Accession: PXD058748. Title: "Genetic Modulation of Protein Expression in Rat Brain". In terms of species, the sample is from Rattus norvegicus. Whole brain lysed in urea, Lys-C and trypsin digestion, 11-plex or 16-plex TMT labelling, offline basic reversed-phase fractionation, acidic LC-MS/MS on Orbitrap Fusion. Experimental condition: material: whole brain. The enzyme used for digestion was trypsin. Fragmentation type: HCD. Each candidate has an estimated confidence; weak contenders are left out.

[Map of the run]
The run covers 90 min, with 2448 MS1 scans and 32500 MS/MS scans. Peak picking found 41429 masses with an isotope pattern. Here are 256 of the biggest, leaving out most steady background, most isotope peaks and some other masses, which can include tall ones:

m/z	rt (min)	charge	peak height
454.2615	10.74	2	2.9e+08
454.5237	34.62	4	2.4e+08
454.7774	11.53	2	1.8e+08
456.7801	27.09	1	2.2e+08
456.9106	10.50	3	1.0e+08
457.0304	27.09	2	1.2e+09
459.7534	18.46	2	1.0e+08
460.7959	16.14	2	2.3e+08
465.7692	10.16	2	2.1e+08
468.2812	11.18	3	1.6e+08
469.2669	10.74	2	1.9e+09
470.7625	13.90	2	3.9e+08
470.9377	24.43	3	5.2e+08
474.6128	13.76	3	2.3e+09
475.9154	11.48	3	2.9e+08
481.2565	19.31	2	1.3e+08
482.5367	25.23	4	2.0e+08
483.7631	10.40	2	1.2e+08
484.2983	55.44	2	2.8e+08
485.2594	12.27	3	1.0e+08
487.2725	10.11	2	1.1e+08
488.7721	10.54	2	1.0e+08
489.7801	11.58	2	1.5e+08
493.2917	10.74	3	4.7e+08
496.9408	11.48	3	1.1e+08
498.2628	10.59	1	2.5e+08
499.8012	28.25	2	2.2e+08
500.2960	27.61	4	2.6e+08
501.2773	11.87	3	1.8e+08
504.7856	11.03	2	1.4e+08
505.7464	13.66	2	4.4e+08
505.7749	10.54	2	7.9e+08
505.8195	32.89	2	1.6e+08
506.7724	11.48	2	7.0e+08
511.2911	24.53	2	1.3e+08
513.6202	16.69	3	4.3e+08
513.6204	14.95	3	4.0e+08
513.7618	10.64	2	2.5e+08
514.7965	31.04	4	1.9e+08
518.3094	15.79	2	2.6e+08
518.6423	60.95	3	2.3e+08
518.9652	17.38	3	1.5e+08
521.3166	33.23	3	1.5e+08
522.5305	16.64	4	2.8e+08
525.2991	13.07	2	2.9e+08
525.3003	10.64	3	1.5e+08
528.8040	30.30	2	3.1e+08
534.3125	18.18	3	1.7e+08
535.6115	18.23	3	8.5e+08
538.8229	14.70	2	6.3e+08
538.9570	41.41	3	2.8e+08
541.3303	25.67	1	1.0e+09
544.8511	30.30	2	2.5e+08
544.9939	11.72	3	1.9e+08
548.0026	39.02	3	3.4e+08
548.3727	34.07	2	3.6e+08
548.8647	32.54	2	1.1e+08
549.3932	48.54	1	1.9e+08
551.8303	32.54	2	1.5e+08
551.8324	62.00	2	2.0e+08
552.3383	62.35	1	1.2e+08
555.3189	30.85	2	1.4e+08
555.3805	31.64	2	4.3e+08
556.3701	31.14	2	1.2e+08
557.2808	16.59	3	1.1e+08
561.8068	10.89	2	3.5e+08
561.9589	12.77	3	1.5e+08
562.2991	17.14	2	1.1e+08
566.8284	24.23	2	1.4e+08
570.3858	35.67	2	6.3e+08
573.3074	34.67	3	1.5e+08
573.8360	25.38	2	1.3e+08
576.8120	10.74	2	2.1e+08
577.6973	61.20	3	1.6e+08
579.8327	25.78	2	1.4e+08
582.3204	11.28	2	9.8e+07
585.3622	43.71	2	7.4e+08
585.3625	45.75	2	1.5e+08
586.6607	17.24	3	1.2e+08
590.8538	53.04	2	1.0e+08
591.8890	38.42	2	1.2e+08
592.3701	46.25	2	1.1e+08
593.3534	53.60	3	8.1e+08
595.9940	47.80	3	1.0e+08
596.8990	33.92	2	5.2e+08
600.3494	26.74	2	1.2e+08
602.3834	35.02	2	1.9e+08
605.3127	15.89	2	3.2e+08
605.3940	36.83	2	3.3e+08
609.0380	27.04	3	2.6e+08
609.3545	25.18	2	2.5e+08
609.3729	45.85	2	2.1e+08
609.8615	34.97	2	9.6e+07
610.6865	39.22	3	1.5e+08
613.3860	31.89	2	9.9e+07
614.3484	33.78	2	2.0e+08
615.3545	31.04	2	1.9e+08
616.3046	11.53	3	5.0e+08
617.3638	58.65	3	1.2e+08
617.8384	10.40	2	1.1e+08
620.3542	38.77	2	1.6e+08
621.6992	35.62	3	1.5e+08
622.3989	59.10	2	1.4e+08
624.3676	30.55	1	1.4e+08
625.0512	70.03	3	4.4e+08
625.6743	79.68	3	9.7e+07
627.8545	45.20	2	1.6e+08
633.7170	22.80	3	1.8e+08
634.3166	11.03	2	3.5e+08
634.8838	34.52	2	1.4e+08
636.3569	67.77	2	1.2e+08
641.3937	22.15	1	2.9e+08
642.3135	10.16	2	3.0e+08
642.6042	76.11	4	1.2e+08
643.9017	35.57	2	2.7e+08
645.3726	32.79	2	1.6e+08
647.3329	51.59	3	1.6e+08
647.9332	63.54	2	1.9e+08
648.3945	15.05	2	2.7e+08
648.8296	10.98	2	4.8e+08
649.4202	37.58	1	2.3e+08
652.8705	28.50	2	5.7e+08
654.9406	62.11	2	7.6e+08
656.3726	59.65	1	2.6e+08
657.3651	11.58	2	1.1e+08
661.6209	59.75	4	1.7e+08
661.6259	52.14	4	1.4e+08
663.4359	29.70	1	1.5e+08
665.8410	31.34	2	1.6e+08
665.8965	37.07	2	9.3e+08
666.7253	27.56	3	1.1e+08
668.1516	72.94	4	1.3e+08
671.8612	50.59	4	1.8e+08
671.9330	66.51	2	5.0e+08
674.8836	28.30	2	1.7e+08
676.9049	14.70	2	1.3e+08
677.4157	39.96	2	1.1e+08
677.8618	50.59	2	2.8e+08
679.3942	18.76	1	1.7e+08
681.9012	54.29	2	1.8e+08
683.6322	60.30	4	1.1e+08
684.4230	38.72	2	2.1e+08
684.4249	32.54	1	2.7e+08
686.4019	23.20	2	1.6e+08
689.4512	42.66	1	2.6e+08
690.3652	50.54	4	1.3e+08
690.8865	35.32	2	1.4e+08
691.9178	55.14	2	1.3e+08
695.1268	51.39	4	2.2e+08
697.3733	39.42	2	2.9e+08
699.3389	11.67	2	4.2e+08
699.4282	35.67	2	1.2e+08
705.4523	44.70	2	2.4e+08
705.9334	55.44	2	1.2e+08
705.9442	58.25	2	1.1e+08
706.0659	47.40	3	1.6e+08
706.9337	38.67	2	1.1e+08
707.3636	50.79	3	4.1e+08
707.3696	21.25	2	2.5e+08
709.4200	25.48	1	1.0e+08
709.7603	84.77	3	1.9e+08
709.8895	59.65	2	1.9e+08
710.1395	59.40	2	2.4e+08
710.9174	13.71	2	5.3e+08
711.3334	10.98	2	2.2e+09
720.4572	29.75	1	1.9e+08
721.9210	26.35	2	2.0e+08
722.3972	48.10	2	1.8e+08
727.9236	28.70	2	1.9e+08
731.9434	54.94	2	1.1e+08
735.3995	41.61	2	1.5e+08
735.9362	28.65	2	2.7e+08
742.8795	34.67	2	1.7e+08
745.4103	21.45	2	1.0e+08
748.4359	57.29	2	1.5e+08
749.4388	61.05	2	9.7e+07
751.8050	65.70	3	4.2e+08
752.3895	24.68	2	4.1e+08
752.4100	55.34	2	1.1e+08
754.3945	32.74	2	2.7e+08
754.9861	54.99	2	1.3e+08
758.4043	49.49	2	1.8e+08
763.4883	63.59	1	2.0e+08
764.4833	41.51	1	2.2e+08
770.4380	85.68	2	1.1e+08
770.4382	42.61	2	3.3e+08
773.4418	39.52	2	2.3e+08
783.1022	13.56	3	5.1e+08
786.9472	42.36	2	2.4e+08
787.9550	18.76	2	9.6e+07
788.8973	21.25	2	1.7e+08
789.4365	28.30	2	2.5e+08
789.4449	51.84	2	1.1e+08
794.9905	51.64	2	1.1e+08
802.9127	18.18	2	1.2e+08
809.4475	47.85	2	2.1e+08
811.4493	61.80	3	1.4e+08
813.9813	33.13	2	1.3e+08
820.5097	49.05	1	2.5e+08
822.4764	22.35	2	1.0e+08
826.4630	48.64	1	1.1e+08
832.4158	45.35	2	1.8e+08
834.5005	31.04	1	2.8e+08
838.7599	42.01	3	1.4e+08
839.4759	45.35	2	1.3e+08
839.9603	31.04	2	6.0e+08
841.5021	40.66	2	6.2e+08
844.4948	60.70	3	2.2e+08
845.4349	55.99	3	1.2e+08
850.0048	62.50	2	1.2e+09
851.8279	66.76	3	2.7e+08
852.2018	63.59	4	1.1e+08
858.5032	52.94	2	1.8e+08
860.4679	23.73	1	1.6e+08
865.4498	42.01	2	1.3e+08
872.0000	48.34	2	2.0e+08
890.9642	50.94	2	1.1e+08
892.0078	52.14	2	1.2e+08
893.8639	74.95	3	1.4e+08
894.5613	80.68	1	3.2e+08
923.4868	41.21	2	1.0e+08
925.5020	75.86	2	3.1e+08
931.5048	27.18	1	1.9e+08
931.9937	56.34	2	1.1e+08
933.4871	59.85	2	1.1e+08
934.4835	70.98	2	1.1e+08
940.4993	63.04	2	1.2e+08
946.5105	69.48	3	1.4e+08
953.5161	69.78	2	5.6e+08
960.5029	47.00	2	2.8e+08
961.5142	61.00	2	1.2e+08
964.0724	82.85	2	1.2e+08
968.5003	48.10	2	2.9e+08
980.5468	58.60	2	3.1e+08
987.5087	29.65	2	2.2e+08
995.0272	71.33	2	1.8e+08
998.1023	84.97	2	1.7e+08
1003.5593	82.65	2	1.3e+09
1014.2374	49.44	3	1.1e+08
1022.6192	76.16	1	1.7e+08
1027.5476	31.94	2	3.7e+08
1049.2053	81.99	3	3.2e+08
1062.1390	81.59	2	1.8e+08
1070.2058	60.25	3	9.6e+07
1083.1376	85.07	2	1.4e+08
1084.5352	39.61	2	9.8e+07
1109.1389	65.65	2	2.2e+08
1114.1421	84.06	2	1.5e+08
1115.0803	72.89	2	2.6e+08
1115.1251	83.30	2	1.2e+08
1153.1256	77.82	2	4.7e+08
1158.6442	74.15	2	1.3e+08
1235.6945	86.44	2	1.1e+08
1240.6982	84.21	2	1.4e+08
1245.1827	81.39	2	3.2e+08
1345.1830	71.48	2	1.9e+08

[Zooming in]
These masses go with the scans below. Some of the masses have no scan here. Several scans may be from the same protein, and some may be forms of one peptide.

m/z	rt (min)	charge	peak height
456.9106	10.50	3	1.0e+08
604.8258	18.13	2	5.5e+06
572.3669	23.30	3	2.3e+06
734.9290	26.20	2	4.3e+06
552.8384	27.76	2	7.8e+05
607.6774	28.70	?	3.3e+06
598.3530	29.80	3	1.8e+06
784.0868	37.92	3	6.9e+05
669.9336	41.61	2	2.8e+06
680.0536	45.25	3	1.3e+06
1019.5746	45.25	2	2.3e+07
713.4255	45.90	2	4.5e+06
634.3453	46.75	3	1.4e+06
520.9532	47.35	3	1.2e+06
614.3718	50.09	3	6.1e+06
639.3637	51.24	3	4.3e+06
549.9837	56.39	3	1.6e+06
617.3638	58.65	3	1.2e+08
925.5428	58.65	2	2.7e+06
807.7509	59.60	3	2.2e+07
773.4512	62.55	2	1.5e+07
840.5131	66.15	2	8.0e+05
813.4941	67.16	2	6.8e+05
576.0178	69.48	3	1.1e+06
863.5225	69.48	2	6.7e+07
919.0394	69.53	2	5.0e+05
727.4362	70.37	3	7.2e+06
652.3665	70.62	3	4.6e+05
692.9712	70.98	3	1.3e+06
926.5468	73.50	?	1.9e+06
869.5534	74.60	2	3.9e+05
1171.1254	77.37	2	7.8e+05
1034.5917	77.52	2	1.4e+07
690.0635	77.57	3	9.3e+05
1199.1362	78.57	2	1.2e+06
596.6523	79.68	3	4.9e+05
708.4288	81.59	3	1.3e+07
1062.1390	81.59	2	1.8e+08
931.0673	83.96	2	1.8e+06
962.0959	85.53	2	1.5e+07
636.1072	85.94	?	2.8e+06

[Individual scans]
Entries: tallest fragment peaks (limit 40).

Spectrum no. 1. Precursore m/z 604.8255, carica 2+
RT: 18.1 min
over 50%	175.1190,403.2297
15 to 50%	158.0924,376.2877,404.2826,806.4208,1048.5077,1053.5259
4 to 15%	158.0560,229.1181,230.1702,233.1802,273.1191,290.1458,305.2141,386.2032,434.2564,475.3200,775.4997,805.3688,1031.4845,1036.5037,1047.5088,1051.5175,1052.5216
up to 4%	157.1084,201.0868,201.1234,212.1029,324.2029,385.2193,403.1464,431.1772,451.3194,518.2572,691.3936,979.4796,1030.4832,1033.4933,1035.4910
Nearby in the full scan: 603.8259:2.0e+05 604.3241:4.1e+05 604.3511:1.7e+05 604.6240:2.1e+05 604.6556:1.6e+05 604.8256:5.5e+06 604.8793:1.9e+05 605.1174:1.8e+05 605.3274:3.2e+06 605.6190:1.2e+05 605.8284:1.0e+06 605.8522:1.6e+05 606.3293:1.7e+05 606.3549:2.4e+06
Sequence: (+304.21)-VAESDLDR
Confidence in the match: 99%
Assigned peaks: y1-H2O at 157.1084; y1-NH3 at 158.0924; y1 at 175.1190; int(AE) at 201.0868; int(DL-CO) at 201.1234; int(DL) at 229.1181; y2-NH3 at 273.1191; y2 at 290.1458; intact tag at 305.2141; a1 at 376.2877; y3-H2O at 385.2193; y3-NH3 at 386.2032; int(AESD) at 403.1464; y3 at 403.2297; b1 at 404.2826; int(SDLD) at 431.1772; b2 at 475.3200; y4 at 518.2572; b4 at 691.3936; y7 at 805.3688; b5 at 806.4208

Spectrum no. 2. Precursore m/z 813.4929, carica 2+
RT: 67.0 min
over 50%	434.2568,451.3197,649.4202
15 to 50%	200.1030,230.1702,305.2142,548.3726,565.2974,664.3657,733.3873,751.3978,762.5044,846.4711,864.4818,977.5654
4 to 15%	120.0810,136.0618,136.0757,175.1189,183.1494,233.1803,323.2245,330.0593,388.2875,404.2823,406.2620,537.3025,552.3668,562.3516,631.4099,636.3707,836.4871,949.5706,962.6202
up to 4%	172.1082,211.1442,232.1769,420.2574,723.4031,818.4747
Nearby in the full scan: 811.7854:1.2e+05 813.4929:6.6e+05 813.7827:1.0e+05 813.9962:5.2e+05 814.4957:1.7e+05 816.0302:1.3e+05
Sequence: (+304.21)-EMVSLLPTK(+304.21)
Confidence in the match: 99%
Assigned peaks: int(LP-CO) at 183.1494; int(LP) at 211.1442; intact tag at 305.2142; a1 at 406.2620; b1 at 434.2568; y1 at 451.3197; a2 at 537.3025; y2 at 552.3668; b2 at 565.2974; y3-H2O at 631.4099; a3 at 636.3707; y3 at 649.4202; b3 at 664.3657; a4 at 723.4031; b4-H2O at 733.3873; b4 at 751.3978; y4 at 762.5044; a5 at 836.4871; b5-H2O at 846.4711; b5 at 864.4818; a6 at 949.5706; y6 at 962.6202; b6 at 977.5654

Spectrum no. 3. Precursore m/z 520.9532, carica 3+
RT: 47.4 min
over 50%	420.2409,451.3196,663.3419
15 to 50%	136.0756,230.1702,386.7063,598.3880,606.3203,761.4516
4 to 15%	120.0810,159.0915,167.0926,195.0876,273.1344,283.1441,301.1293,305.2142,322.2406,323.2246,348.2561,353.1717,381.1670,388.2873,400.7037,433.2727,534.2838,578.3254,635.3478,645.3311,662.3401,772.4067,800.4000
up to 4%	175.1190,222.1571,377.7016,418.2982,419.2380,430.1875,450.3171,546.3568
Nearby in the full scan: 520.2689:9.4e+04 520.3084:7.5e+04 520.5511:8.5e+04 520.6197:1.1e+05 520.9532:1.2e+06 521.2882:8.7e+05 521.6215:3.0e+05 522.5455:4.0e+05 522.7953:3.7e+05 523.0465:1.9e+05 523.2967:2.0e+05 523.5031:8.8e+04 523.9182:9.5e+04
Sequence: (+304.21)-DWGHYFK(+304.21)
Confidence in the match: 99%
Assigned peaks: immonium F at 120.0810; immonium Y at 136.0756; immonium W at 159.0915; int(GH-CO) at 167.0926; int(GH) at 195.0876; int(HY-CO) at 273.1344; int(HY) at 301.1293; intact tag at 305.2142; int(WGH) at 381.1670; b4^2 at 400.7037; b1 at 420.2409; y1 at 451.3196; a2 at 578.3254; y2 at 598.3880; b2 at 606.3203; a3 at 635.3478; b3-H2O at 645.3311; b3 at 663.3419; y3 at 761.4516; a4 at 772.4067; b4 at 800.4000

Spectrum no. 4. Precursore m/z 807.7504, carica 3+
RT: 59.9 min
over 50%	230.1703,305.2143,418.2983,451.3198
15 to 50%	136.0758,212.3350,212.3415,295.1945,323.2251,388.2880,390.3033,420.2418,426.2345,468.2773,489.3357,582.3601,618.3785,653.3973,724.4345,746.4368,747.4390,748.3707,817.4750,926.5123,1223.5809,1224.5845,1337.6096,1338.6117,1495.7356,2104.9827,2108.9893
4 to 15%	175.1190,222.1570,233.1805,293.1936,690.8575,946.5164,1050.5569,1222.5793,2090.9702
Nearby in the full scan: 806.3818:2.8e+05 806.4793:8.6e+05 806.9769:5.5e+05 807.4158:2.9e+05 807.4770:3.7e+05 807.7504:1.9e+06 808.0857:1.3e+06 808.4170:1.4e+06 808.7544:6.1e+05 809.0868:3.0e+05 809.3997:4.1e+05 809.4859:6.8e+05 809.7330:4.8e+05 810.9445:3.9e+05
Sequence: (+304.21)-LAEQAERYDDMAAAMK(+304.21)
Confidence in the match: 99%
Assigned peaks: immonium Y at 136.0758; intact tag at 305.2143; a1 at 390.3033; b1 at 418.2983; y1 at 451.3198; b2 at 489.3357; y2 at 582.3601; b3 at 618.3785; y3 at 653.3973; b9^2 at 690.8575; y4 at 724.4345; b4 at 746.4368; b10^2 at 748.3707; b5 at 817.4750; y6 at 926.5123; b6 at 946.5164; b10 at 1495.7356

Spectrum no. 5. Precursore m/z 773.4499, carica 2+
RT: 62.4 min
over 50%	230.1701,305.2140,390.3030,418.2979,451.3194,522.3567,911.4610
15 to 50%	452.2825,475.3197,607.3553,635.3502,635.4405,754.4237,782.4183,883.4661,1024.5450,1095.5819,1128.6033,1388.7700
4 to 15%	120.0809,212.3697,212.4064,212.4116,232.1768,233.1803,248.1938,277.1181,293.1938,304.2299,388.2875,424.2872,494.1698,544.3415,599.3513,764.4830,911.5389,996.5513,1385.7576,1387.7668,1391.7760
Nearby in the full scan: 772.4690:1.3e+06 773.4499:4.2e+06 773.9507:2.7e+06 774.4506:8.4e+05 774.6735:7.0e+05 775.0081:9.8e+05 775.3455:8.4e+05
Sequence: (+304.21)-LGC(+57.02)FEIAK(+304.21)
Confidence in the match: 99%
Assigned peaks: immonium F at 120.0809; int(FE) at 277.1181; intact tag at 305.2140; a1 at 390.3030; b1 at 418.2979; y1 at 451.3194; b2 at 475.3197; int(GC(+57.02)FE) at 494.1698; y2 at 522.3567; a3 at 607.3553; b3 at 635.3502; y3 at 635.4405; a4 at 754.4237; y4 at 764.4830; b4 at 782.4183; a5 at 883.4661; b5 at 911.4610; a6 at 996.5513; b6 at 1024.5450; b7 at 1095.5819; y7 at 1128.6033

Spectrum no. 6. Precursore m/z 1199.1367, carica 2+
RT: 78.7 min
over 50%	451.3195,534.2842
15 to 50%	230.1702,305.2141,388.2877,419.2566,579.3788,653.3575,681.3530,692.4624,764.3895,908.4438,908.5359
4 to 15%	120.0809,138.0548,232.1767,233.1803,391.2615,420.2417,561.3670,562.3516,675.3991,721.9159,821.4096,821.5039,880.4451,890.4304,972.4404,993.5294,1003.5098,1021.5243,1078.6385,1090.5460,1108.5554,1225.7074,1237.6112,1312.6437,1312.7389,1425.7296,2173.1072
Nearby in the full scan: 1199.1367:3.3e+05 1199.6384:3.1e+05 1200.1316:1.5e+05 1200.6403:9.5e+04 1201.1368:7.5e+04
Sequence: (+304.21)-NDFM(+15.99)GSLSFGISELQK(+304.21)
Confidence in the match: 99%
Assigned peaks: immonium F at 120.0809; intact tag at 305.2141; a1 at 391.2615; b1 at 419.2566; y1 at 451.3195; b2 at 534.2842; y2-H2O at 561.3670; y2-NH3 at 562.3516; y2 at 579.3788; a3 at 653.3575; b3 at 681.3530; y3 at 692.4624; b4-CH4SO at 764.3895; b5-CH4SO at 821.4096; y4 at 821.5039; b6-CH4SO at 908.4438; y5 at 908.5359; b6 at 972.4404; b7-CH4SO at 1021.5243; y7 at 1078.6385; b8-CH4SO at 1108.5554; y8 at 1225.7074; b10-CH4SO at 1312.6437; y9 at 1312.7389; b11-CH4SO at 1425.7296

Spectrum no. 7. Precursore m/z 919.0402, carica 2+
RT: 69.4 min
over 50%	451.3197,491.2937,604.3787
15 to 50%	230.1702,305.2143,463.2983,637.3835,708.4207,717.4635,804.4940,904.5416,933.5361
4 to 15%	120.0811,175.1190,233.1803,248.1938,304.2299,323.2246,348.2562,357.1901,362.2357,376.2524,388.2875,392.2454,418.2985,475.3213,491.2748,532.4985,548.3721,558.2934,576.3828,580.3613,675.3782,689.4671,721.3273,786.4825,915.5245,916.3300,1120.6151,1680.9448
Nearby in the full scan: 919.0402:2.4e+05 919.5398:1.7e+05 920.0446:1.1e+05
Sequence: (+304.21)-WLLSEPVAGEK(+304.21)
Confidence in the match: 99%
Assigned peaks: intact tag at 305.2143; y1 at 451.3197; a1 at 463.2983; b1 at 491.2937; a2 at 576.3828; y2 at 580.3613; b2 at 604.3787; y3 at 637.3835; a3 at 689.4671; y4 at 708.4207; b3 at 717.4635; b4-H2O at 786.4825; b4 at 804.4940; y6 at 904.5416; b5-H2O at 915.5245; b5 at 933.5361; y8 at 1120.6151

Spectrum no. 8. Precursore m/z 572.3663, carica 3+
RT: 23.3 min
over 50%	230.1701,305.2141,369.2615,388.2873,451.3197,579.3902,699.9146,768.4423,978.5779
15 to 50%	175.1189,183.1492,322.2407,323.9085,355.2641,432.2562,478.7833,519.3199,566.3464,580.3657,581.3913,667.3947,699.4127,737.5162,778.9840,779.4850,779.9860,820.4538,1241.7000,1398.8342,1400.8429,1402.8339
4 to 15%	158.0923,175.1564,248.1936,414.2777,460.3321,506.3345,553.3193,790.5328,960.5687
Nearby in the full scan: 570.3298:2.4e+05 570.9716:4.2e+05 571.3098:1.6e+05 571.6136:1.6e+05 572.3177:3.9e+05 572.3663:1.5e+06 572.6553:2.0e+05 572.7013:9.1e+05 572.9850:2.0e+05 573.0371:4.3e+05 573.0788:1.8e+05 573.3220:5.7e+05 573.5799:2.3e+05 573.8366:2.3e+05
Sequence: (+304.21)-K(+304.21)PITSEK(+304.21)
Confidence in the match: 90%
Runners-up: (+304.21)-K(+304.21)PLTSEK(+304.21) (10%)
Assigned peaks, taking the likeliest candidate: intact tag at 305.2141; b1^2 at 369.2615; y1 at 451.3197; y2 at 580.3657; y3 at 667.3947; b1 at 737.5162; y4 at 768.4423; y6-H2O at 960.5687; y6 at 978.5779

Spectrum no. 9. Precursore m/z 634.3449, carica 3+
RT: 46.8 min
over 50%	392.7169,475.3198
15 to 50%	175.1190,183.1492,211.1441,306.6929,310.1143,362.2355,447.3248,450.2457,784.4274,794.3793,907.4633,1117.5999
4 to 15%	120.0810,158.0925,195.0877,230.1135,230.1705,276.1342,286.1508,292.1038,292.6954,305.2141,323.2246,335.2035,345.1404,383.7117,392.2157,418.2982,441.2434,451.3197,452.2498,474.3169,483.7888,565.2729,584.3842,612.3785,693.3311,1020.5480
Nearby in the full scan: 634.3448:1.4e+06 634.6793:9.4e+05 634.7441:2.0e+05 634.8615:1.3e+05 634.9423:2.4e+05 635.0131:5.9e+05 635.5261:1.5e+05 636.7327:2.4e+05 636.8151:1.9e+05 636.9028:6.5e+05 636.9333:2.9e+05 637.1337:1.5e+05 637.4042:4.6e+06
Sequence: (+304.21)-GLHGDPLLTQDFQR
Confidence in the match: 99%
Assigned peaks: immonium F at 120.0810; y1-NH3 at 158.0925; y1 at 175.1190; int(PL-CO) at 183.1492; int(HG) at 195.0877; int(PL) at 211.1441; int(TQ) at 230.1135; int(FQ) at 276.1342; y2-NH3 at 286.1508; intact tag at 305.2141; b3^2 at 306.6929; int(HGD) at 310.1143; b4^2 at 335.2035; int(TQD) at 345.1404; b1 at 362.2355; b5-H2O^2 at 383.7117; b5^2 at 392.7169; b6^2 at 441.2434; a2 at 447.3248; y3 at 450.2457; b2 at 475.3198; y4 at 565.2729; a3 at 584.3842; b3 at 612.3785; y5 at 693.3311; b5 at 784.4274; y6 at 794.3793; y7 at 907.4633; y8 at 1020.5480; y9 at 1117.5999

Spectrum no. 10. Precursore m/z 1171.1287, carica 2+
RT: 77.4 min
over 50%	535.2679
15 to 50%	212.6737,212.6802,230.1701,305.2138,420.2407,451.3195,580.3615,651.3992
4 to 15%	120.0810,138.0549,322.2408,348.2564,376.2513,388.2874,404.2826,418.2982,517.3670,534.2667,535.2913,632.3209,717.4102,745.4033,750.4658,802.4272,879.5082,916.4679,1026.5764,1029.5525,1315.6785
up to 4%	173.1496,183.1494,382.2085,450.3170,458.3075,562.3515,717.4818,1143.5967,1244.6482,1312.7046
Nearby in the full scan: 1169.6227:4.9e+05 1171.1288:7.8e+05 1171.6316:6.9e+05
Sequence: (+304.21)-DDPIGNLNTAFEVAEK(+304.21)
Confidence in the match: 99%
Assigned peaks: immonium F at 120.0810; intact tag at 305.2138; int(PIGN) at 382.2085; b1 at 420.2407; y1 at 451.3195; b2 at 535.2679; y2-H2O at 562.3515; y2 at 580.3615; b3 at 632.3209; y3 at 651.3992; a4 at 717.4102; b4 at 745.4033; y4 at 750.4658; b5 at 802.4272; y5 at 879.5082; b6 at 916.4679; y6 at 1026.5764; b7 at 1029.5525; b8 at 1143.5967; b9 at 1244.6482; y9 at 1312.7046; b10 at 1315.6785

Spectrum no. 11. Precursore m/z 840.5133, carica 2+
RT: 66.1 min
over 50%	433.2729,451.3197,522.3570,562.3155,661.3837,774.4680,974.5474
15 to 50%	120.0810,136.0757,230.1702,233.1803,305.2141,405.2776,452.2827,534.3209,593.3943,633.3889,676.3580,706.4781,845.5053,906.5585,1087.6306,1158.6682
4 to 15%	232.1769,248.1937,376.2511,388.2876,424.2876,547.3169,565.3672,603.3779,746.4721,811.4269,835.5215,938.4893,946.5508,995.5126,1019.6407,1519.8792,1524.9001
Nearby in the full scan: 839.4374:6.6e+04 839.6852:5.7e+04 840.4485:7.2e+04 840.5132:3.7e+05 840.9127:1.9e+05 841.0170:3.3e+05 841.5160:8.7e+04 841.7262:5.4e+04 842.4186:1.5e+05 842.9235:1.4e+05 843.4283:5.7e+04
Sequence: (+304.21)-QEVLAELAAK(+304.21)
Confidence in the match: 99%
Assigned peaks: intact tag at 305.2141; a1 at 405.2776; b1 at 433.2729; y1 at 451.3197; y2 at 522.3570; a2 at 534.3209; b2 at 562.3155; y3 at 593.3943; a3 at 633.3889; b3 at 661.3837; y4 at 706.4781; a4 at 746.4721; b4 at 774.4680; y5 at 835.5215; b5 at 845.5053; y6 at 906.5585; a6 at 946.5508; b6 at 974.5474; y7 at 1019.6407; b7 at 1087.6306; b8 at 1158.6682

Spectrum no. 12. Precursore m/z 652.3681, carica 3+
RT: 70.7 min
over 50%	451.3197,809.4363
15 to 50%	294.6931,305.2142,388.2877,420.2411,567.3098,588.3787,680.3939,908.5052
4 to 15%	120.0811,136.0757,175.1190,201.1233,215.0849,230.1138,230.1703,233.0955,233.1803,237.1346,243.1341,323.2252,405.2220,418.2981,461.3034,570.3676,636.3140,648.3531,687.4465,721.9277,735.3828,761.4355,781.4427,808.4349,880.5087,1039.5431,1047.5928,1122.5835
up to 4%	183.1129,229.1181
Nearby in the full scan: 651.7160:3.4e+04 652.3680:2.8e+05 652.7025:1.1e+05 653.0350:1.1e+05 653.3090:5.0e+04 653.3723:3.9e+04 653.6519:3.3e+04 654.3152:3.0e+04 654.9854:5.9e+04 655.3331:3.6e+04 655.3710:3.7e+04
Sequence: (+304.21)-DFLEVMTQVHK(+304.21)
Confidence in the match: 99%
Assigned peaks: immonium F at 120.0811; int(EV-CO) at 201.1233; int(MT-H2O) at 215.0849; int(EV) at 229.1181; int(TQ) at 230.1138; int(MT) at 233.0955; int(VH) at 237.1346; int(LE) at 243.1341; y2^2 at 294.6931; intact tag at 305.2142; b1 at 420.2411; y1 at 451.3197; b2 at 567.3098; y2-H2O at 570.3676; y2 at 588.3787; b3 at 680.3939; y3 at 687.4465; a4 at 781.4427; b4 at 809.4363; a5 at 880.5087; b5 at 908.5052; b6 at 1039.5431; y6 at 1047.5928; b7-H2O at 1122.5835

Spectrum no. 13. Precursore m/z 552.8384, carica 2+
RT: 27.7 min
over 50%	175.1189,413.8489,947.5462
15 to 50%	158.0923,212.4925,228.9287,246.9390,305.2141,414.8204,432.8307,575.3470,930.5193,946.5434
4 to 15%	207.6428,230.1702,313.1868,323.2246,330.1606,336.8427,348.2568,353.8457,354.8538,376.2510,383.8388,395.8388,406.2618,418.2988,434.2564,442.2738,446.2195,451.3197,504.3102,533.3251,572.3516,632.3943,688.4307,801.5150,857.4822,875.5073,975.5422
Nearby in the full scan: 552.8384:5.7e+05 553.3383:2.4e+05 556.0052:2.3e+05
Sequence: (+304.21)-AQALLER
Confidence in the match: 99%
Assigned peaks: y1-NH3 at 158.0923; y1 at 175.1189; intact tag at 305.2141; int(QAL) at 313.1868; a1 at 348.2568; b1 at 376.2510; b2 at 504.3102; b3 at 575.3470; b4 at 688.4307; b5 at 801.5150

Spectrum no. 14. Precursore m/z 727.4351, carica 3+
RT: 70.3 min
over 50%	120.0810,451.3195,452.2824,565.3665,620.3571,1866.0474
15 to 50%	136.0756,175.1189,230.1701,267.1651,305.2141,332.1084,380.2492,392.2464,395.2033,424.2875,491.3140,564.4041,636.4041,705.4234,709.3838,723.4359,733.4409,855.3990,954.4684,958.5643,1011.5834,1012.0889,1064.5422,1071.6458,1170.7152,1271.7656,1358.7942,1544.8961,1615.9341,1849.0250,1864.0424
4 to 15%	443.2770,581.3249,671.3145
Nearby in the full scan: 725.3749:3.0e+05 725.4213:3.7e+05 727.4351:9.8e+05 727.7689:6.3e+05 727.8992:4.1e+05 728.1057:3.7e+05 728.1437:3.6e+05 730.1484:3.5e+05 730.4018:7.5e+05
Sequence: (+304.21)-FLASVSTVLTSK(+304.21)YR
Confidence in the match: 99%
Assigned peaks: immonium F at 120.0810; immonium Y at 136.0756; y1 at 175.1189; intact tag at 305.2141; a1 at 424.2875; b1 at 452.2824; b2 at 565.3665; b3 at 636.4041; b4-H2O at 705.4234; b4 at 723.4359; y5 at 958.5643; y6 at 1071.6458; y7 at 1170.7152; y8 at 1271.7656; y9 at 1358.7942; y11 at 1544.8961; y12 at 1615.9341

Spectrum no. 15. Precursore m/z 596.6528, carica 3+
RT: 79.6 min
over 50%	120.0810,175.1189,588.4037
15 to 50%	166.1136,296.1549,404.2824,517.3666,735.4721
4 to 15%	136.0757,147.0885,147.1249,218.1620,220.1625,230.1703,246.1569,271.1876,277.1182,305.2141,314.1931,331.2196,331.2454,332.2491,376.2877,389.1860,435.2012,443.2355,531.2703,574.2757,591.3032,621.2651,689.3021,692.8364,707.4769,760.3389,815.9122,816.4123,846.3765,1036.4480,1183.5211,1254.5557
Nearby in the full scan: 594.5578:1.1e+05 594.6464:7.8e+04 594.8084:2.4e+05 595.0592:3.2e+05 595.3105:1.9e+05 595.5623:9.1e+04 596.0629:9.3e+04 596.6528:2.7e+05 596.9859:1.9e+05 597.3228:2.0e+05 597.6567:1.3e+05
Sequence: (+304.21)-VLAFFEADMERR
Confidence in the match: 99%
Assigned peaks: immonium F at 120.0810; y2^2 at 166.1136; y1 at 175.1189; int(FE) at 277.1182; y4^2 at 296.1549; intact tag at 305.2141; y2-NH3 at 314.1931; y2 at 331.2196; a1 at 376.2877; y6^2 at 389.1860; b1 at 404.2824; y3-NH3 at 443.2355; b2 at 517.3666; y4-NH3 at 574.2757; b3 at 588.4037; y4 at 591.3032; y5-NH3 at 689.3021; y11^2 at 692.8364; a4 at 707.4769; b4 at 735.4721; y6-NH3 at 760.3389; y8-NH3 at 1036.4480; y9-NH3 at 1183.5211; y10-NH3 at 1254.5557

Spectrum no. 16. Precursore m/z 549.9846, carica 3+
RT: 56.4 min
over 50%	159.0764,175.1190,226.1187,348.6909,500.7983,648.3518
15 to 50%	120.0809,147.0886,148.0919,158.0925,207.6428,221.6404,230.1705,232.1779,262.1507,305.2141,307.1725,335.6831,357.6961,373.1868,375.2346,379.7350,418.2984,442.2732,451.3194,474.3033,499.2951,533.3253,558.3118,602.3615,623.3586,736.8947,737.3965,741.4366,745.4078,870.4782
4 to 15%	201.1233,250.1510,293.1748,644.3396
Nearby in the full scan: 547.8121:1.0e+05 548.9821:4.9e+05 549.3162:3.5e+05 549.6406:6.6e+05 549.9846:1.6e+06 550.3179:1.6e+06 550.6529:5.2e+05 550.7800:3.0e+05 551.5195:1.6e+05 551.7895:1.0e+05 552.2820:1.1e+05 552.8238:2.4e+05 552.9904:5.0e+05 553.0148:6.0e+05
Sequence: (+304.21)-IDDLERQVLSR
Confidence in the match: 99%
Assigned peaks: y1-NH3 at 158.0925; y1 at 175.1190; y2 at 262.1507; y5-NH3^2 at 293.1748; intact tag at 305.2141; y3 at 375.2346; y6^2 at 379.7350; b1 at 418.2984; y4 at 474.3033; y8^2 at 500.7983; b2 at 533.3253; y9^2 at 558.3118; y5 at 602.3615; b3 at 648.3518; y6-NH3 at 741.4366; y7-NH3 at 870.4782

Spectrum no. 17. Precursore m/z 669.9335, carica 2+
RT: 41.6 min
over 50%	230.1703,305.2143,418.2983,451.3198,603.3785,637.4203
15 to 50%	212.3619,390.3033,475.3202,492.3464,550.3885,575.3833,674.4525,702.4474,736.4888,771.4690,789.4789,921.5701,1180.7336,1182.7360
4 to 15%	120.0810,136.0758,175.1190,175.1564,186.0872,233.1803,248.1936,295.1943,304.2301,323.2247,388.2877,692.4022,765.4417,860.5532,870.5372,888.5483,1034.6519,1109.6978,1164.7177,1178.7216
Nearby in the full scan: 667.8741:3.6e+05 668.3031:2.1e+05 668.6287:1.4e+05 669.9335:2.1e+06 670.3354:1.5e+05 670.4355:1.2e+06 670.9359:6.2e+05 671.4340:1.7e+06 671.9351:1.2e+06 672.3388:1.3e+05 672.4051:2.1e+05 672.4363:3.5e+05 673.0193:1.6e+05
Sequence: (+304.21)-LGQVSVK(+304.21)
Confidence in the match: 65%
Runners-up: (+304.21)-IGQVSVK(+304.21) (35%)
Assigned peaks, taking the likeliest candidate: int(GQ) at 186.0872; intact tag at 305.2143; a1 at 390.3033; b1 at 418.2983; y1 at 451.3198; b2 at 475.3202; y2 at 550.3885; a3 at 575.3833; b3 at 603.3785; y3 at 637.4203; a4 at 674.4525; b4 at 702.4474; y4 at 736.4888; b5-H2O at 771.4690; b5 at 789.4789; a6 at 860.5532; b6-H2O at 870.5372; b6 at 888.5483; y6 at 921.5701

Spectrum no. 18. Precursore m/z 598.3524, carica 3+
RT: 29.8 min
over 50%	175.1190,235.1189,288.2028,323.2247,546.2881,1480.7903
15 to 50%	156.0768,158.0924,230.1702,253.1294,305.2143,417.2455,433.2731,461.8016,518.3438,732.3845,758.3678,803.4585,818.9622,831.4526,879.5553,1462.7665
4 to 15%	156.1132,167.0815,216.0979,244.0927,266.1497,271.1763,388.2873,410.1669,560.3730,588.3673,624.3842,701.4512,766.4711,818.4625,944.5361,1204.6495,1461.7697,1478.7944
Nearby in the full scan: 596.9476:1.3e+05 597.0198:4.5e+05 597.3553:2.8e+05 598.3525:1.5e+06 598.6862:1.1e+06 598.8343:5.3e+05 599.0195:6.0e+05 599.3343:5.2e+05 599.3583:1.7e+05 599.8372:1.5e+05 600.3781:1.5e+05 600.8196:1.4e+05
Sequence: (+304.21)-QGK(+304.21)IPDEELR
Confidence in the match: 99%
Assigned peaks: y1-NH3 at 158.0924; y1 at 175.1190; y2-NH3 at 271.1763; y2 at 288.2028; intact tag at 305.2143; y3 at 417.2455; b1 at 433.2731; b3^2 at 461.8016; b4^2 at 518.3438; y4 at 546.2881; b6^2 at 624.3842; y6 at 758.3678

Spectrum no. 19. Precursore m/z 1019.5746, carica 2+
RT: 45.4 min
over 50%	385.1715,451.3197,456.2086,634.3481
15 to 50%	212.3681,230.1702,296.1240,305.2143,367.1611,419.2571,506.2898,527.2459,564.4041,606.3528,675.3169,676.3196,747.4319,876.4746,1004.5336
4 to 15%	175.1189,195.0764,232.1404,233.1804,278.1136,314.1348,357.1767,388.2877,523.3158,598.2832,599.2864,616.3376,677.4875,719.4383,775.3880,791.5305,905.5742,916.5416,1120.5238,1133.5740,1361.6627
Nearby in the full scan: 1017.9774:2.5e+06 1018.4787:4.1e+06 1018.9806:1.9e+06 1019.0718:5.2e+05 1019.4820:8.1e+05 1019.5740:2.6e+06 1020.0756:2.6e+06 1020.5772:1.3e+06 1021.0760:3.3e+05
Sequence: (+304.21)-NSQLEQENNLLK(+304.21)
Confidence in the match: 99%
Assigned peaks: intact tag at 305.2143; b1 at 419.2571; y1 at 451.3197; b2 at 506.2898; y2 at 564.4041; a3 at 606.3528; b3-H2O at 616.3376; b3 at 634.3481; y3 at 677.4875; a4 at 719.4383; b4 at 747.4319; y4 at 791.5305; b5 at 876.4746; y5 at 905.5742; b6 at 1004.5336; b7 at 1133.5740; b9 at 1361.6627

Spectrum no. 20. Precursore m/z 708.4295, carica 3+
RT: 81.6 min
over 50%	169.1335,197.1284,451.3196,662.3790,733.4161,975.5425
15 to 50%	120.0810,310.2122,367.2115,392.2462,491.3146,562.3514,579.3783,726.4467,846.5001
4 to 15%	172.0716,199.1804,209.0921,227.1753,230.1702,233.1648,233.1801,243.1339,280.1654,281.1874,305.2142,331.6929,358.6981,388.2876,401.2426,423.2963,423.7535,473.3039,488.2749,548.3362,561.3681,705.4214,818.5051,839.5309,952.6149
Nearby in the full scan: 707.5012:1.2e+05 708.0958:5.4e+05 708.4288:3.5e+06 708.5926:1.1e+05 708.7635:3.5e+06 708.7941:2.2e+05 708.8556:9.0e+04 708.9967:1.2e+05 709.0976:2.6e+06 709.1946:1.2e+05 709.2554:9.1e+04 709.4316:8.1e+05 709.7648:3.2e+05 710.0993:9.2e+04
Sequence: (+304.21)-SVGNAIEPVILFQK(+304.21)
Confidence in the match: 99%
Assigned peaks: immonium F at 120.0810; int(PV-CO) at 169.1335; int(GN) at 172.0716; int(PV) at 197.1284; int(IL-CO) at 199.1804; int(IL) at 227.1753; int(IE) at 243.1339; intact tag at 305.2142; int(PVI) at 310.2122; b1 at 392.2462; int(PVIL) at 423.2963; y1 at 451.3196; b2-H2O at 473.3039; b2 at 491.3146; b3 at 548.3362; y2-H2O at 561.3681; y2-NH3 at 562.3514; y2 at 579.3783; b4 at 662.3790; a5 at 705.4214; y3 at 726.4467; b5 at 733.4161; a6 at 818.5051; y4 at 839.5309; b6 at 846.5001; y5 at 952.6149; b7 at 975.5425

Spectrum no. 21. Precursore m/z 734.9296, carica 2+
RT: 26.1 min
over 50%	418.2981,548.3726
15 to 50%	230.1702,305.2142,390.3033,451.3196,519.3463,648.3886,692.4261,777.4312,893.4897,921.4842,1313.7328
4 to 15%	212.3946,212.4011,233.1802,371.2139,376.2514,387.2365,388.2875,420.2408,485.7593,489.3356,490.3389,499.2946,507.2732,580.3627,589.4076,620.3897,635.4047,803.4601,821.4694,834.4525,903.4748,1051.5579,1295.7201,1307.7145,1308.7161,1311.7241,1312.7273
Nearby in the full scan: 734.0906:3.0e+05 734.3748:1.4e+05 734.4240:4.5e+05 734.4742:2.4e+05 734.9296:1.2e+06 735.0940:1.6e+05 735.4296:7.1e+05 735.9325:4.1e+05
Sequence: (+304.21)-LTEEGSPK(+304.21)
Confidence in the match: 99%
Assigned peaks: intact tag at 305.2142; a1 at 390.3033; b1 at 418.2981; y1 at 451.3196; b2 at 519.3463; y2 at 548.3726; a3 at 620.3897; y3 at 635.4047; b3 at 648.3886; y4 at 692.4261; b4 at 777.4312; y5-H2O at 803.4601; y5 at 821.4694; b5 at 834.4525; a6 at 893.4897; b6-H2O at 903.4748; b6 at 921.4842; y7 at 1051.5579

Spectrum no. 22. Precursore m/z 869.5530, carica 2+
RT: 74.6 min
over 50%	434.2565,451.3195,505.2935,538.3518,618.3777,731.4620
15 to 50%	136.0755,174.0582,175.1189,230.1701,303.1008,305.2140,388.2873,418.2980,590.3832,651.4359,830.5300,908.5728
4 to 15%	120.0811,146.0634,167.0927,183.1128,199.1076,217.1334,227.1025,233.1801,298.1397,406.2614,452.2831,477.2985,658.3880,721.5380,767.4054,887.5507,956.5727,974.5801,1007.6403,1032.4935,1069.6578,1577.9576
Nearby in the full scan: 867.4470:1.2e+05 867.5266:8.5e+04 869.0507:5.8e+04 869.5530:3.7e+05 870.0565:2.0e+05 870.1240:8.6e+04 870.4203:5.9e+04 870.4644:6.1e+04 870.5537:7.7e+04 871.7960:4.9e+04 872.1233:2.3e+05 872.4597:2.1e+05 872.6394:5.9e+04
Sequence: (+304.21)-EAIIVGSIISK(+304.21)
Confidence in the match: 99%
Assigned peaks: intact tag at 305.2140; a1 at 406.2614; b1 at 434.2565; y1 at 451.3195; a2 at 477.2985; b2 at 505.2935; y2 at 538.3518; a3 at 590.3832; b3 at 618.3777; y3 at 651.4359; b4 at 731.4620; b5 at 830.5300; b6 at 887.5507; y6 at 908.5728; b7-H2O at 956.5727; b7 at 974.5801; y7 at 1007.6403; b8-H2O at 1069.6578

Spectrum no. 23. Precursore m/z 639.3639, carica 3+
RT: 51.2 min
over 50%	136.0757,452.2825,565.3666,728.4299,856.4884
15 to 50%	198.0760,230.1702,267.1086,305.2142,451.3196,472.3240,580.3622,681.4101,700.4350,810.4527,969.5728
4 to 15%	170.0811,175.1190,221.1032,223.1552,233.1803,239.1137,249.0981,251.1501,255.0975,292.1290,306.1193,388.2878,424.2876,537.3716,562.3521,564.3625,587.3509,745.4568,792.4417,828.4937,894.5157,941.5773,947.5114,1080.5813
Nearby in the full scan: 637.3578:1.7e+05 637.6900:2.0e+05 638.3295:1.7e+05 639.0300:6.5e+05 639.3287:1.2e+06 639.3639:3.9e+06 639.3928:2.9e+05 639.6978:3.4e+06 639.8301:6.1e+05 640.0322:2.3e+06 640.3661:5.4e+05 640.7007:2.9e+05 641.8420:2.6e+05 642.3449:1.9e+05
Sequence: (+304.21)-FLYQLHETEK(+304.21)
Confidence in the match: 99%
Assigned peaks: immonium Y at 136.0757; int(LH-CO) at 223.1552; int(HE-CO) at 239.1137; int(HE-H2O) at 249.0981; int(LH) at 251.1501; int(HE) at 267.1086; int(YQ) at 292.1290; intact tag at 305.2142; a1 at 424.2876; y1 at 451.3196; b1 at 452.2825; a2 at 537.3716; y2-H2O at 562.3521; b2 at 565.3666; y2 at 580.3622; y3 at 681.4101; a3 at 700.4350; b3 at 728.4299; y4-H2O at 792.4417; y4 at 810.4527; a4 at 828.4937; b4 at 856.4884; a5 at 941.5773; y5 at 947.5114; b5 at 969.5728

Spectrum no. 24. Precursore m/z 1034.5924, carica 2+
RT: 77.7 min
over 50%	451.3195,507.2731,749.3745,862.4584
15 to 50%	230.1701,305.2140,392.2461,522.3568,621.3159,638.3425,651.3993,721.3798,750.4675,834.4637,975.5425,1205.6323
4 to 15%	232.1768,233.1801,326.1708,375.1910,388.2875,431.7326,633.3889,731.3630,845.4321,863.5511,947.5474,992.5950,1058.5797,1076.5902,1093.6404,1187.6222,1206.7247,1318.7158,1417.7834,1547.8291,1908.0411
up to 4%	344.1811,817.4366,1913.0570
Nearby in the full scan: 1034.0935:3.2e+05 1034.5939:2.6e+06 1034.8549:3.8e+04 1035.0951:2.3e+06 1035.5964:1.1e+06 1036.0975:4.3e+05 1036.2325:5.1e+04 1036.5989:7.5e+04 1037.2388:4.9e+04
Sequence: (+304.21)-SDNQILTEIVEAK(+304.21)
Confidence in the match: 99%
Assigned peaks: intact tag at 305.2140; int(LTE-H2O) at 326.1708; int(LTE) at 344.1811; b1 at 392.2461; y1 at 451.3195; b2 at 507.2731; y2 at 522.3568; b3 at 621.3159; y3-H2O at 633.3889; y3 at 651.3993; a4 at 721.3798; b4-H2O at 731.3630; b4 at 749.3745; y4 at 750.4675; a5 at 834.4637; b5-NH3 at 845.4321; b5 at 862.4584; y5 at 863.5511; a6 at 947.5474; b6 at 975.5425; y6 at 992.5950; b7-H2O at 1058.5797; b7 at 1076.5902; y7 at 1093.6404; b8-H2O at 1187.6222; b8 at 1205.6323; y8 at 1206.7247; b9 at 1318.7158; b10 at 1417.7834

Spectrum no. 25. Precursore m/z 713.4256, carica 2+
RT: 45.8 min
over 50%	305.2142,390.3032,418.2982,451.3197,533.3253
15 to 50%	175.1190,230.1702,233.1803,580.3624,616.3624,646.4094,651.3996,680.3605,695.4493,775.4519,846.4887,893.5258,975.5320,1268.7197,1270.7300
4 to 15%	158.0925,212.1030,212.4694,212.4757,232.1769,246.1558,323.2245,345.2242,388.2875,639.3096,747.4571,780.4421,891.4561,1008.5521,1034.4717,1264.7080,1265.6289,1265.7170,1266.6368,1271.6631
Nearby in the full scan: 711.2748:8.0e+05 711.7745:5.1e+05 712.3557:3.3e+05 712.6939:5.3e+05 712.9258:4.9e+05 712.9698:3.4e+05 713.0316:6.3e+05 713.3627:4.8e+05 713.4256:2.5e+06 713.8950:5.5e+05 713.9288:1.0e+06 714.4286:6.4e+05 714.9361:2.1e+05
Sequence: (+304.21)-IDLEAEK(+304.21)
Confidence in the match: 99%
Assigned peaks: intact tag at 305.2142; a1 at 390.3032; b1 at 418.2982; y1 at 451.3197; b2 at 533.3253; y2 at 580.3624; b3 at 646.4094; y3 at 651.3996; a4 at 747.4571; b4 at 775.4519; y4 at 780.4421; b5 at 846.4887; y5 at 893.5258; b6 at 975.5320; y6 at 1008.5521

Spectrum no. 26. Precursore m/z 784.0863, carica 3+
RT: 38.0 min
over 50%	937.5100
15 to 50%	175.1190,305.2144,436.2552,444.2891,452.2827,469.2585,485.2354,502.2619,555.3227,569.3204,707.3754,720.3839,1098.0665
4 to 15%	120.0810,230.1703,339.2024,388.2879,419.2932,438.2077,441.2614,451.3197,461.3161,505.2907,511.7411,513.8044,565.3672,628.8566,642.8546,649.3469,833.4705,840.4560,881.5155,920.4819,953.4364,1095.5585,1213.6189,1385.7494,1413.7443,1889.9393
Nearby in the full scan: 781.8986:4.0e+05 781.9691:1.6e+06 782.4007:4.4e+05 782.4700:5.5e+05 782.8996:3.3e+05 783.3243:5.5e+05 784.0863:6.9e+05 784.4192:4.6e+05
Sequence: (+304.21)-RPPPEQQFEPPLQPTER
Confidence in the match: 99%
Assigned peaks: immonium F at 120.0810; y1 at 175.1190; intact tag at 305.2144; int(PLQ) at 339.2024; int(PPLQ) at 436.2552; b5^2 at 441.2614; b1 at 461.3161; y8^2 at 469.2585; y4-NH3 at 485.2354; y4 at 502.2619; b6^2 at 505.2907; b7^2 at 569.3204; b8^2 at 642.8546; b9^2 at 707.3754; y7 at 840.4560; b5 at 881.5155; y8-NH3 at 920.4819; y8 at 937.5100; y10 at 1213.6189; a9 at 1385.7494; b9 at 1413.7443; y16 at 1889.9393

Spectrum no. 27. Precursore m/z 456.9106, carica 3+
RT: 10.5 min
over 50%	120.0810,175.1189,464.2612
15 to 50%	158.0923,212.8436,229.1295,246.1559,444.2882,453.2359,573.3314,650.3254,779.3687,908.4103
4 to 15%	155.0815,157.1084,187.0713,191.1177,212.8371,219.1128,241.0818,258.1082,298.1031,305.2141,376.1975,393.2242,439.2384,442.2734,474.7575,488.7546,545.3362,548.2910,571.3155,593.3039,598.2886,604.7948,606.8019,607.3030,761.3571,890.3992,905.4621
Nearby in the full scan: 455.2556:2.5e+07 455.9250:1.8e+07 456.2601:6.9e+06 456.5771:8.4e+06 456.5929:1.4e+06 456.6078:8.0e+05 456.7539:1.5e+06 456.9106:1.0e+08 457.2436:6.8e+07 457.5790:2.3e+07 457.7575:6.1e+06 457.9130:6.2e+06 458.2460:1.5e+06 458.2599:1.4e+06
Sequence: (+304.21)-REEGEAFAR
Confidence in the match: 99%
Assigned peaks: immonium F at 120.0810; y1-H2O at 157.1084; y1-NH3 at 158.0923; y1 at 175.1189; int(EG) at 187.0713; int(AF-CO) at 191.1177; int(AF) at 219.1128; y2-NH3 at 229.1295; y2 at 246.1559; int(GEA) at 258.1082; intact tag at 305.2141; y3-NH3 at 376.1975; y3 at 393.2242; b5^2 at 453.2359; y4 at 464.2612; b6^2 at 488.7546; b2-NH3 at 573.3314; y5 at 593.3039; y6 at 650.3254; y7-H2O at 761.3571; y7 at 779.3687; y8-H2O at 890.3992; b5 at 905.4621; y8 at 908.4103

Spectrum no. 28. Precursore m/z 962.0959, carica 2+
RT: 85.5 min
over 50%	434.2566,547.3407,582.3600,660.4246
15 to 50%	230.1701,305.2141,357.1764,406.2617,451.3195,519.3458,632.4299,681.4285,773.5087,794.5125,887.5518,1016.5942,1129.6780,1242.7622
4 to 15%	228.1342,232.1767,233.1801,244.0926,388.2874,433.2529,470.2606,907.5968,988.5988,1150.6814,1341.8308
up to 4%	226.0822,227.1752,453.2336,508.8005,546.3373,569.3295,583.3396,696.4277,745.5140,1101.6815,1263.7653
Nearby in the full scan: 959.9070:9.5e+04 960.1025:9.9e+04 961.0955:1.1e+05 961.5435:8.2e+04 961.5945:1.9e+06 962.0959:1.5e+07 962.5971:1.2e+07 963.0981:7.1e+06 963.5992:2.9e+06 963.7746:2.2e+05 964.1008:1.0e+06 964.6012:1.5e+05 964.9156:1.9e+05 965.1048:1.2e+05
Sequence: (+304.21)-ELIINEILVMK(+304.21)
Confidence in the match: 99%
Assigned peaks: int(NE-H2O) at 226.0822; int(LI) at 227.1752; int(IN) at 228.1342; int(NE) at 244.0926; intact tag at 305.2141; int(INE) at 357.1764; a1 at 406.2617; b1 at 434.2566; y1 at 451.3195; int(IINE) at 470.2606; a2 at 519.3458; b2 at 547.3407; y2 at 582.3600; a3 at 632.4299; b3 at 660.4246; y3 at 681.4285; a4 at 745.5140; b4 at 773.5087; y4 at 794.5125; b5 at 887.5518; y5 at 907.5968; a6 at 988.5988; b6 at 1016.5942; a7 at 1101.6815; b7 at 1129.6780; y7 at 1150.6814; b8 at 1242.7622; y8 at 1263.7653; b9 at 1341.8308

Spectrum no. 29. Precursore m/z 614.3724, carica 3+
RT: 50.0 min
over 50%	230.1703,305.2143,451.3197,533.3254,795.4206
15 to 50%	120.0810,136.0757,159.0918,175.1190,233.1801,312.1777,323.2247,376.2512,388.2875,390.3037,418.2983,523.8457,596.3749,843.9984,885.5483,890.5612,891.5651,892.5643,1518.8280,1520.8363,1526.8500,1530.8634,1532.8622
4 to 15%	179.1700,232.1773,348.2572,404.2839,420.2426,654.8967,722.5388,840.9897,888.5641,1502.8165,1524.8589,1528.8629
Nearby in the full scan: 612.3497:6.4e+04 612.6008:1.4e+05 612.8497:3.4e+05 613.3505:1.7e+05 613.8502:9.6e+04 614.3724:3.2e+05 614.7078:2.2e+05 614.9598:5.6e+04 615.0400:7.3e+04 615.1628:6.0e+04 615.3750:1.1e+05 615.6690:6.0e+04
Sequence: (+304.21)-LDFDYK(+304.21)K(+304.21)
Confidence in the match: 90%
Assigned peaks: immonium F at 120.0810; immonium Y at 136.0757; intact tag at 305.2143; a1 at 390.3037; b1 at 418.2983; y1 at 451.3197; y3^2 at 523.8457; b2 at 533.3254; y5^2 at 654.8967; b4 at 795.4206

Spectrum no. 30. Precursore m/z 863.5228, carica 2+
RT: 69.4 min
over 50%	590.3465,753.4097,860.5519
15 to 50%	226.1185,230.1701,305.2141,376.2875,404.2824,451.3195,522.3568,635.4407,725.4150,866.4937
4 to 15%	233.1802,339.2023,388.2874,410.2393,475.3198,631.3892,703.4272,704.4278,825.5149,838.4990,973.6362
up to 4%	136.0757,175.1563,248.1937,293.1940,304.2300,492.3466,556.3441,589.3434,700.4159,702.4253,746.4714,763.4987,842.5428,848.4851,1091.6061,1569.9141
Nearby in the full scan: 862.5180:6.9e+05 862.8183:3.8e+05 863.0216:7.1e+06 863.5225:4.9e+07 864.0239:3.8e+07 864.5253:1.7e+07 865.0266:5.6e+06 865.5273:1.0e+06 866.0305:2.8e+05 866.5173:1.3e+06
Sequence: (+304.21)-VADYIPQLAK(+304.21)
Confidence in the match: 99%
Assigned peaks: immonium Y at 136.0757; int(PQ) at 226.1185; intact tag at 305.2141; int(IPQ) at 339.2023; a1 at 376.2875; b1 at 404.2824; int(PQLA) at 410.2393; y1 at 451.3195; b2 at 475.3198; y2 at 522.3568; b3 at 590.3465; y3 at 635.4407; a4 at 725.4150; y4-NH3 at 746.4714; b4 at 753.4097; y4 at 763.4987; a5 at 838.4990; b5-H2O at 848.4851; y5 at 860.5519; b5 at 866.4937; y6 at 973.6362; b7 at 1091.6061

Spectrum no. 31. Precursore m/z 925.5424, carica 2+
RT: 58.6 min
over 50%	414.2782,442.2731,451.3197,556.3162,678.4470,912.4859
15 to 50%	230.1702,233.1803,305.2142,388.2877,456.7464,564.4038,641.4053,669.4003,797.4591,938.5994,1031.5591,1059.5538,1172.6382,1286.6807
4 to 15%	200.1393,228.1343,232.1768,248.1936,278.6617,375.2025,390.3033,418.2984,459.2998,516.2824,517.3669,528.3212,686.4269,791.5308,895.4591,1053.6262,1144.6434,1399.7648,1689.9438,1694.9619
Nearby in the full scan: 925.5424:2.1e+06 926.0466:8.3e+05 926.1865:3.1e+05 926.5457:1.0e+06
Sequence: (+304.21)-HNLQDFINIK(+304.21)
Confidence in the match: 99%
Assigned peaks: int(NL-CO) at 200.1393; int(NL) at 228.1343; intact tag at 305.2142; int(FIN) at 375.2025; a1 at 414.2782; b1 at 442.2731; y1 at 451.3197; b5^2 at 456.7464; a2 at 528.3212; b2 at 556.3162; y2 at 564.4038; a3 at 641.4053; b3 at 669.4003; y3 at 678.4470; y4 at 791.5308; b4 at 797.4591; b5-NH3 at 895.4591; b5 at 912.4859; y5 at 938.5994; a6 at 1031.5591; y6 at 1053.6262; b6 at 1059.5538; a7 at 1144.6434; b7 at 1172.6382; b8 at 1286.6807; b9 at 1399.7648

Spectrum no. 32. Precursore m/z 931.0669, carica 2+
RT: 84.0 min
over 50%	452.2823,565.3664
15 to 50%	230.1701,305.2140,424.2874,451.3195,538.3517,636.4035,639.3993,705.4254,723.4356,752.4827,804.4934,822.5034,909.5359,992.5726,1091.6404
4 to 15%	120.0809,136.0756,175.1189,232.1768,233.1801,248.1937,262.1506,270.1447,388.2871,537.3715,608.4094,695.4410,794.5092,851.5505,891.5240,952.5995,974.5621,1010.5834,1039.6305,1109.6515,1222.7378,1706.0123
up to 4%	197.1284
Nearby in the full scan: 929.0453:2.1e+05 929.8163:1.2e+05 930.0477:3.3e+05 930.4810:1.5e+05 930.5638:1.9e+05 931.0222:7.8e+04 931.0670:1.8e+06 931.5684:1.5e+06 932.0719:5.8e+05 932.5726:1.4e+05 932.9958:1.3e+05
Compared with scan 14, the neutral mass is about 319.16 Da lighter. Shared peaks include scan 14's b1, b2, b3 and b4. Moved by the same mass: scan 14's y5 to 639.3993 (y3 here), y6 to 752.4827 (y4 here), y7 to 851.5505 (y5 here), y8 to 952.5995 (y6 here), y9 to 1039.6305 (y7 here).
Sequence: (+304.21)-FLASVSTVLTSK(+304.21)
Confidence in the match: 99%
Assigned peaks: immonium F at 120.0809; intact tag at 305.2140; a1 at 424.2874; y1 at 451.3195; b1 at 452.2823; a2 at 537.3715; y2 at 538.3517; b2 at 565.3664; a3 at 608.4094; b3 at 636.4035; y3 at 639.3993; a4 at 695.4410; y11^2 at 705.4254; b4 at 723.4356; y4 at 752.4827; a5 at 794.5092; b5-H2O at 804.4934; b5 at 822.5034; y5 at 851.5505; b6-H2O at 891.5240; b6 at 909.5359; y6 at 952.5995; b7-H2O at 992.5726; b7 at 1010.5834; y7 at 1039.6305; b8-H2O at 1091.6404; b8 at 1109.6515; b9 at 1222.7378

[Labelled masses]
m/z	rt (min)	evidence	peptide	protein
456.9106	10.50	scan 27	(+304.21)-REEGEAFAR	Rab2b
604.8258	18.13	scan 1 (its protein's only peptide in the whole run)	(+304.21)-VAESDLDR	Elmod2 (rests on one peptide)
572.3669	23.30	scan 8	(+304.21)-K(+304.21)PITSEK(+304.21)	Pfkp
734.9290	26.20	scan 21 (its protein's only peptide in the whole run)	(+304.21)-LTEEGSPK(+304.21)	Sel1l (rests on one peptide)
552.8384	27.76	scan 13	(+304.21)-AQALLER	Ina
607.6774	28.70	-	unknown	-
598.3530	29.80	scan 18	(+304.21)-QGK(+304.21)IPDEELR	Sh3gl1 (or a close relative)
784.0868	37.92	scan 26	(+304.21)-RPPPEQQFEPPLQPTER	Ado
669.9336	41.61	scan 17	(+304.21)-LGQVSVK(+304.21) (I or L uncertain)	Kif3b
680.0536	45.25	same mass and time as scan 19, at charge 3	(+304.21)-NSQLEQENNLLK(+304.21)	Tsc22d1
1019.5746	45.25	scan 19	(+304.21)-NSQLEQENNLLK(+304.21)	Tsc22d1
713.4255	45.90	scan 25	(+304.21)-IDLEAEK(+304.21)	Nhlrc2
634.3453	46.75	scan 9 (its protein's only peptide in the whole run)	(+304.21)-GLHGDPLLTQDFQR	Dcaf5 (rests on one peptide)
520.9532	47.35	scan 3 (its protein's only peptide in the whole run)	(+304.21)-DWGHYFK(+304.21)	Krt18 (or a close relative) (rests on one peptide)
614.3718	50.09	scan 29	(+304.21)-LDFDYK(+304.21)K(+304.21)	Sh3gl1 (or a close relative)
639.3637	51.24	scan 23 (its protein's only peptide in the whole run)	(+304.21)-FLYQLHETEK(+304.21)	Snrnp200 (rests on one peptide)
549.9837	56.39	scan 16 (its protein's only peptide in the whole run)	(+304.21)-IDDLERQVLSR	Nptx1 (rests on one peptide)
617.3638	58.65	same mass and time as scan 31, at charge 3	(+304.21)-HNLQDFINIK(+304.21)	Map1b
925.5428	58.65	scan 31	(+304.21)-HNLQDFINIK(+304.21)	Map1b
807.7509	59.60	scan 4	(+304.21)-LAEQAERYDDMAAAMK(+304.21)	Ywhab (or a close relative)
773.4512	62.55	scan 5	(+304.21)-LGC(+57.02)FEIAK(+304.21)	Oga
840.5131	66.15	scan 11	(+304.21)-QEVLAELAAK(+304.21)	Gpt
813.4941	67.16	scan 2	(+304.21)-EMVSLLPTK(+304.21)	Kifbp
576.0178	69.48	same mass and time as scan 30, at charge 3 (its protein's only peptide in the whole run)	(+304.21)-VADYIPQLAK(+304.21)	Gls (rests on one peptide)
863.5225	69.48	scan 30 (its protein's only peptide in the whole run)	(+304.21)-VADYIPQLAK(+304.21)	Gls (rests on one peptide)
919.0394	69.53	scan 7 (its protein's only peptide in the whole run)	(+304.21)-WLLSEPVAGEK(+304.21)	Cep68 (rests on one peptide)
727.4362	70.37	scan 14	(+304.21)-FLASVSTVLTSK(+304.21)YR	Hba1 (or a close relative)
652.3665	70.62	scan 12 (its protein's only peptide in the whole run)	(+304.21)-DFLEVMTQVHK(+304.21)	Pip5kl1 (rests on one peptide)
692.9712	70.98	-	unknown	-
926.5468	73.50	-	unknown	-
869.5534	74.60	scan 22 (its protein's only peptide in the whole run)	(+304.21)-EAIIVGSIISK(+304.21)	Bysl (rests on one peptide)
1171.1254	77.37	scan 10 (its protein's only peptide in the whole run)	(+304.21)-DDPIGNLNTAFEVAEK(+304.21)	Actn3 (rests on one peptide)
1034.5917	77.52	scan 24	(+304.21)-SDNQILTEIVEAK(+304.21)	Oga
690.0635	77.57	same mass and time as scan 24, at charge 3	(+304.21)-SDNQILTEIVEAK(+304.21)	Oga
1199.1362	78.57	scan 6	(+304.21)-NDFM(+15.99)GSLSFGISELQK(+304.21)	Prkcb
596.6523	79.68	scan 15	(+304.21)-VLAFFEADMERR	Kifbp
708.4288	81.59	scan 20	(+304.21)-SVGNAIEPVILFQK(+304.21)	Map1b
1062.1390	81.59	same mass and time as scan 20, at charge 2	(+304.21)-SVGNAIEPVILFQK(+304.21)	Map1b
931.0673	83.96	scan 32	(+304.21)-FLASVSTVLTSK(+304.21)	Hba1 (or a close relative)
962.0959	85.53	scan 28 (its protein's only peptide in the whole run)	(+304.21)-ELIINEILVMK(+304.21)	Pak2 (rests on one peptide)
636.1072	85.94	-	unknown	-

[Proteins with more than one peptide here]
- Scans 2 and 15: 2 peptides of KIF-binding protein (Kifbp, Q4G074). These scans cover residues 428-439 and 598-606 of its 617 residues.
- Scans 5 and 24: 2 peptides of Protein O-GlcNAcase (Oga, Q8VIJ5). These scans cover residues 479-491 and 894-901 of its 916 residues.
- Scans 14 and 32: 2 peptides of Hemoglobin subunit alpha-1/2 (Hba1, P01946). These scans cover residues 129-142 of its 142 residues.
- Scans 18 and 29: 2 peptides of Endophilin-A2 (Sh3gl1, O35964). These scans cover residues 166-172 and 175-184 of its 368 residues. Each could also come from a close relative.
- Scans 20 and 31: 2 peptides of Microtubule-associated protein 1B (Map1b, P15205). These scans cover residues 204-213 and 401-414 of its 2461 residues.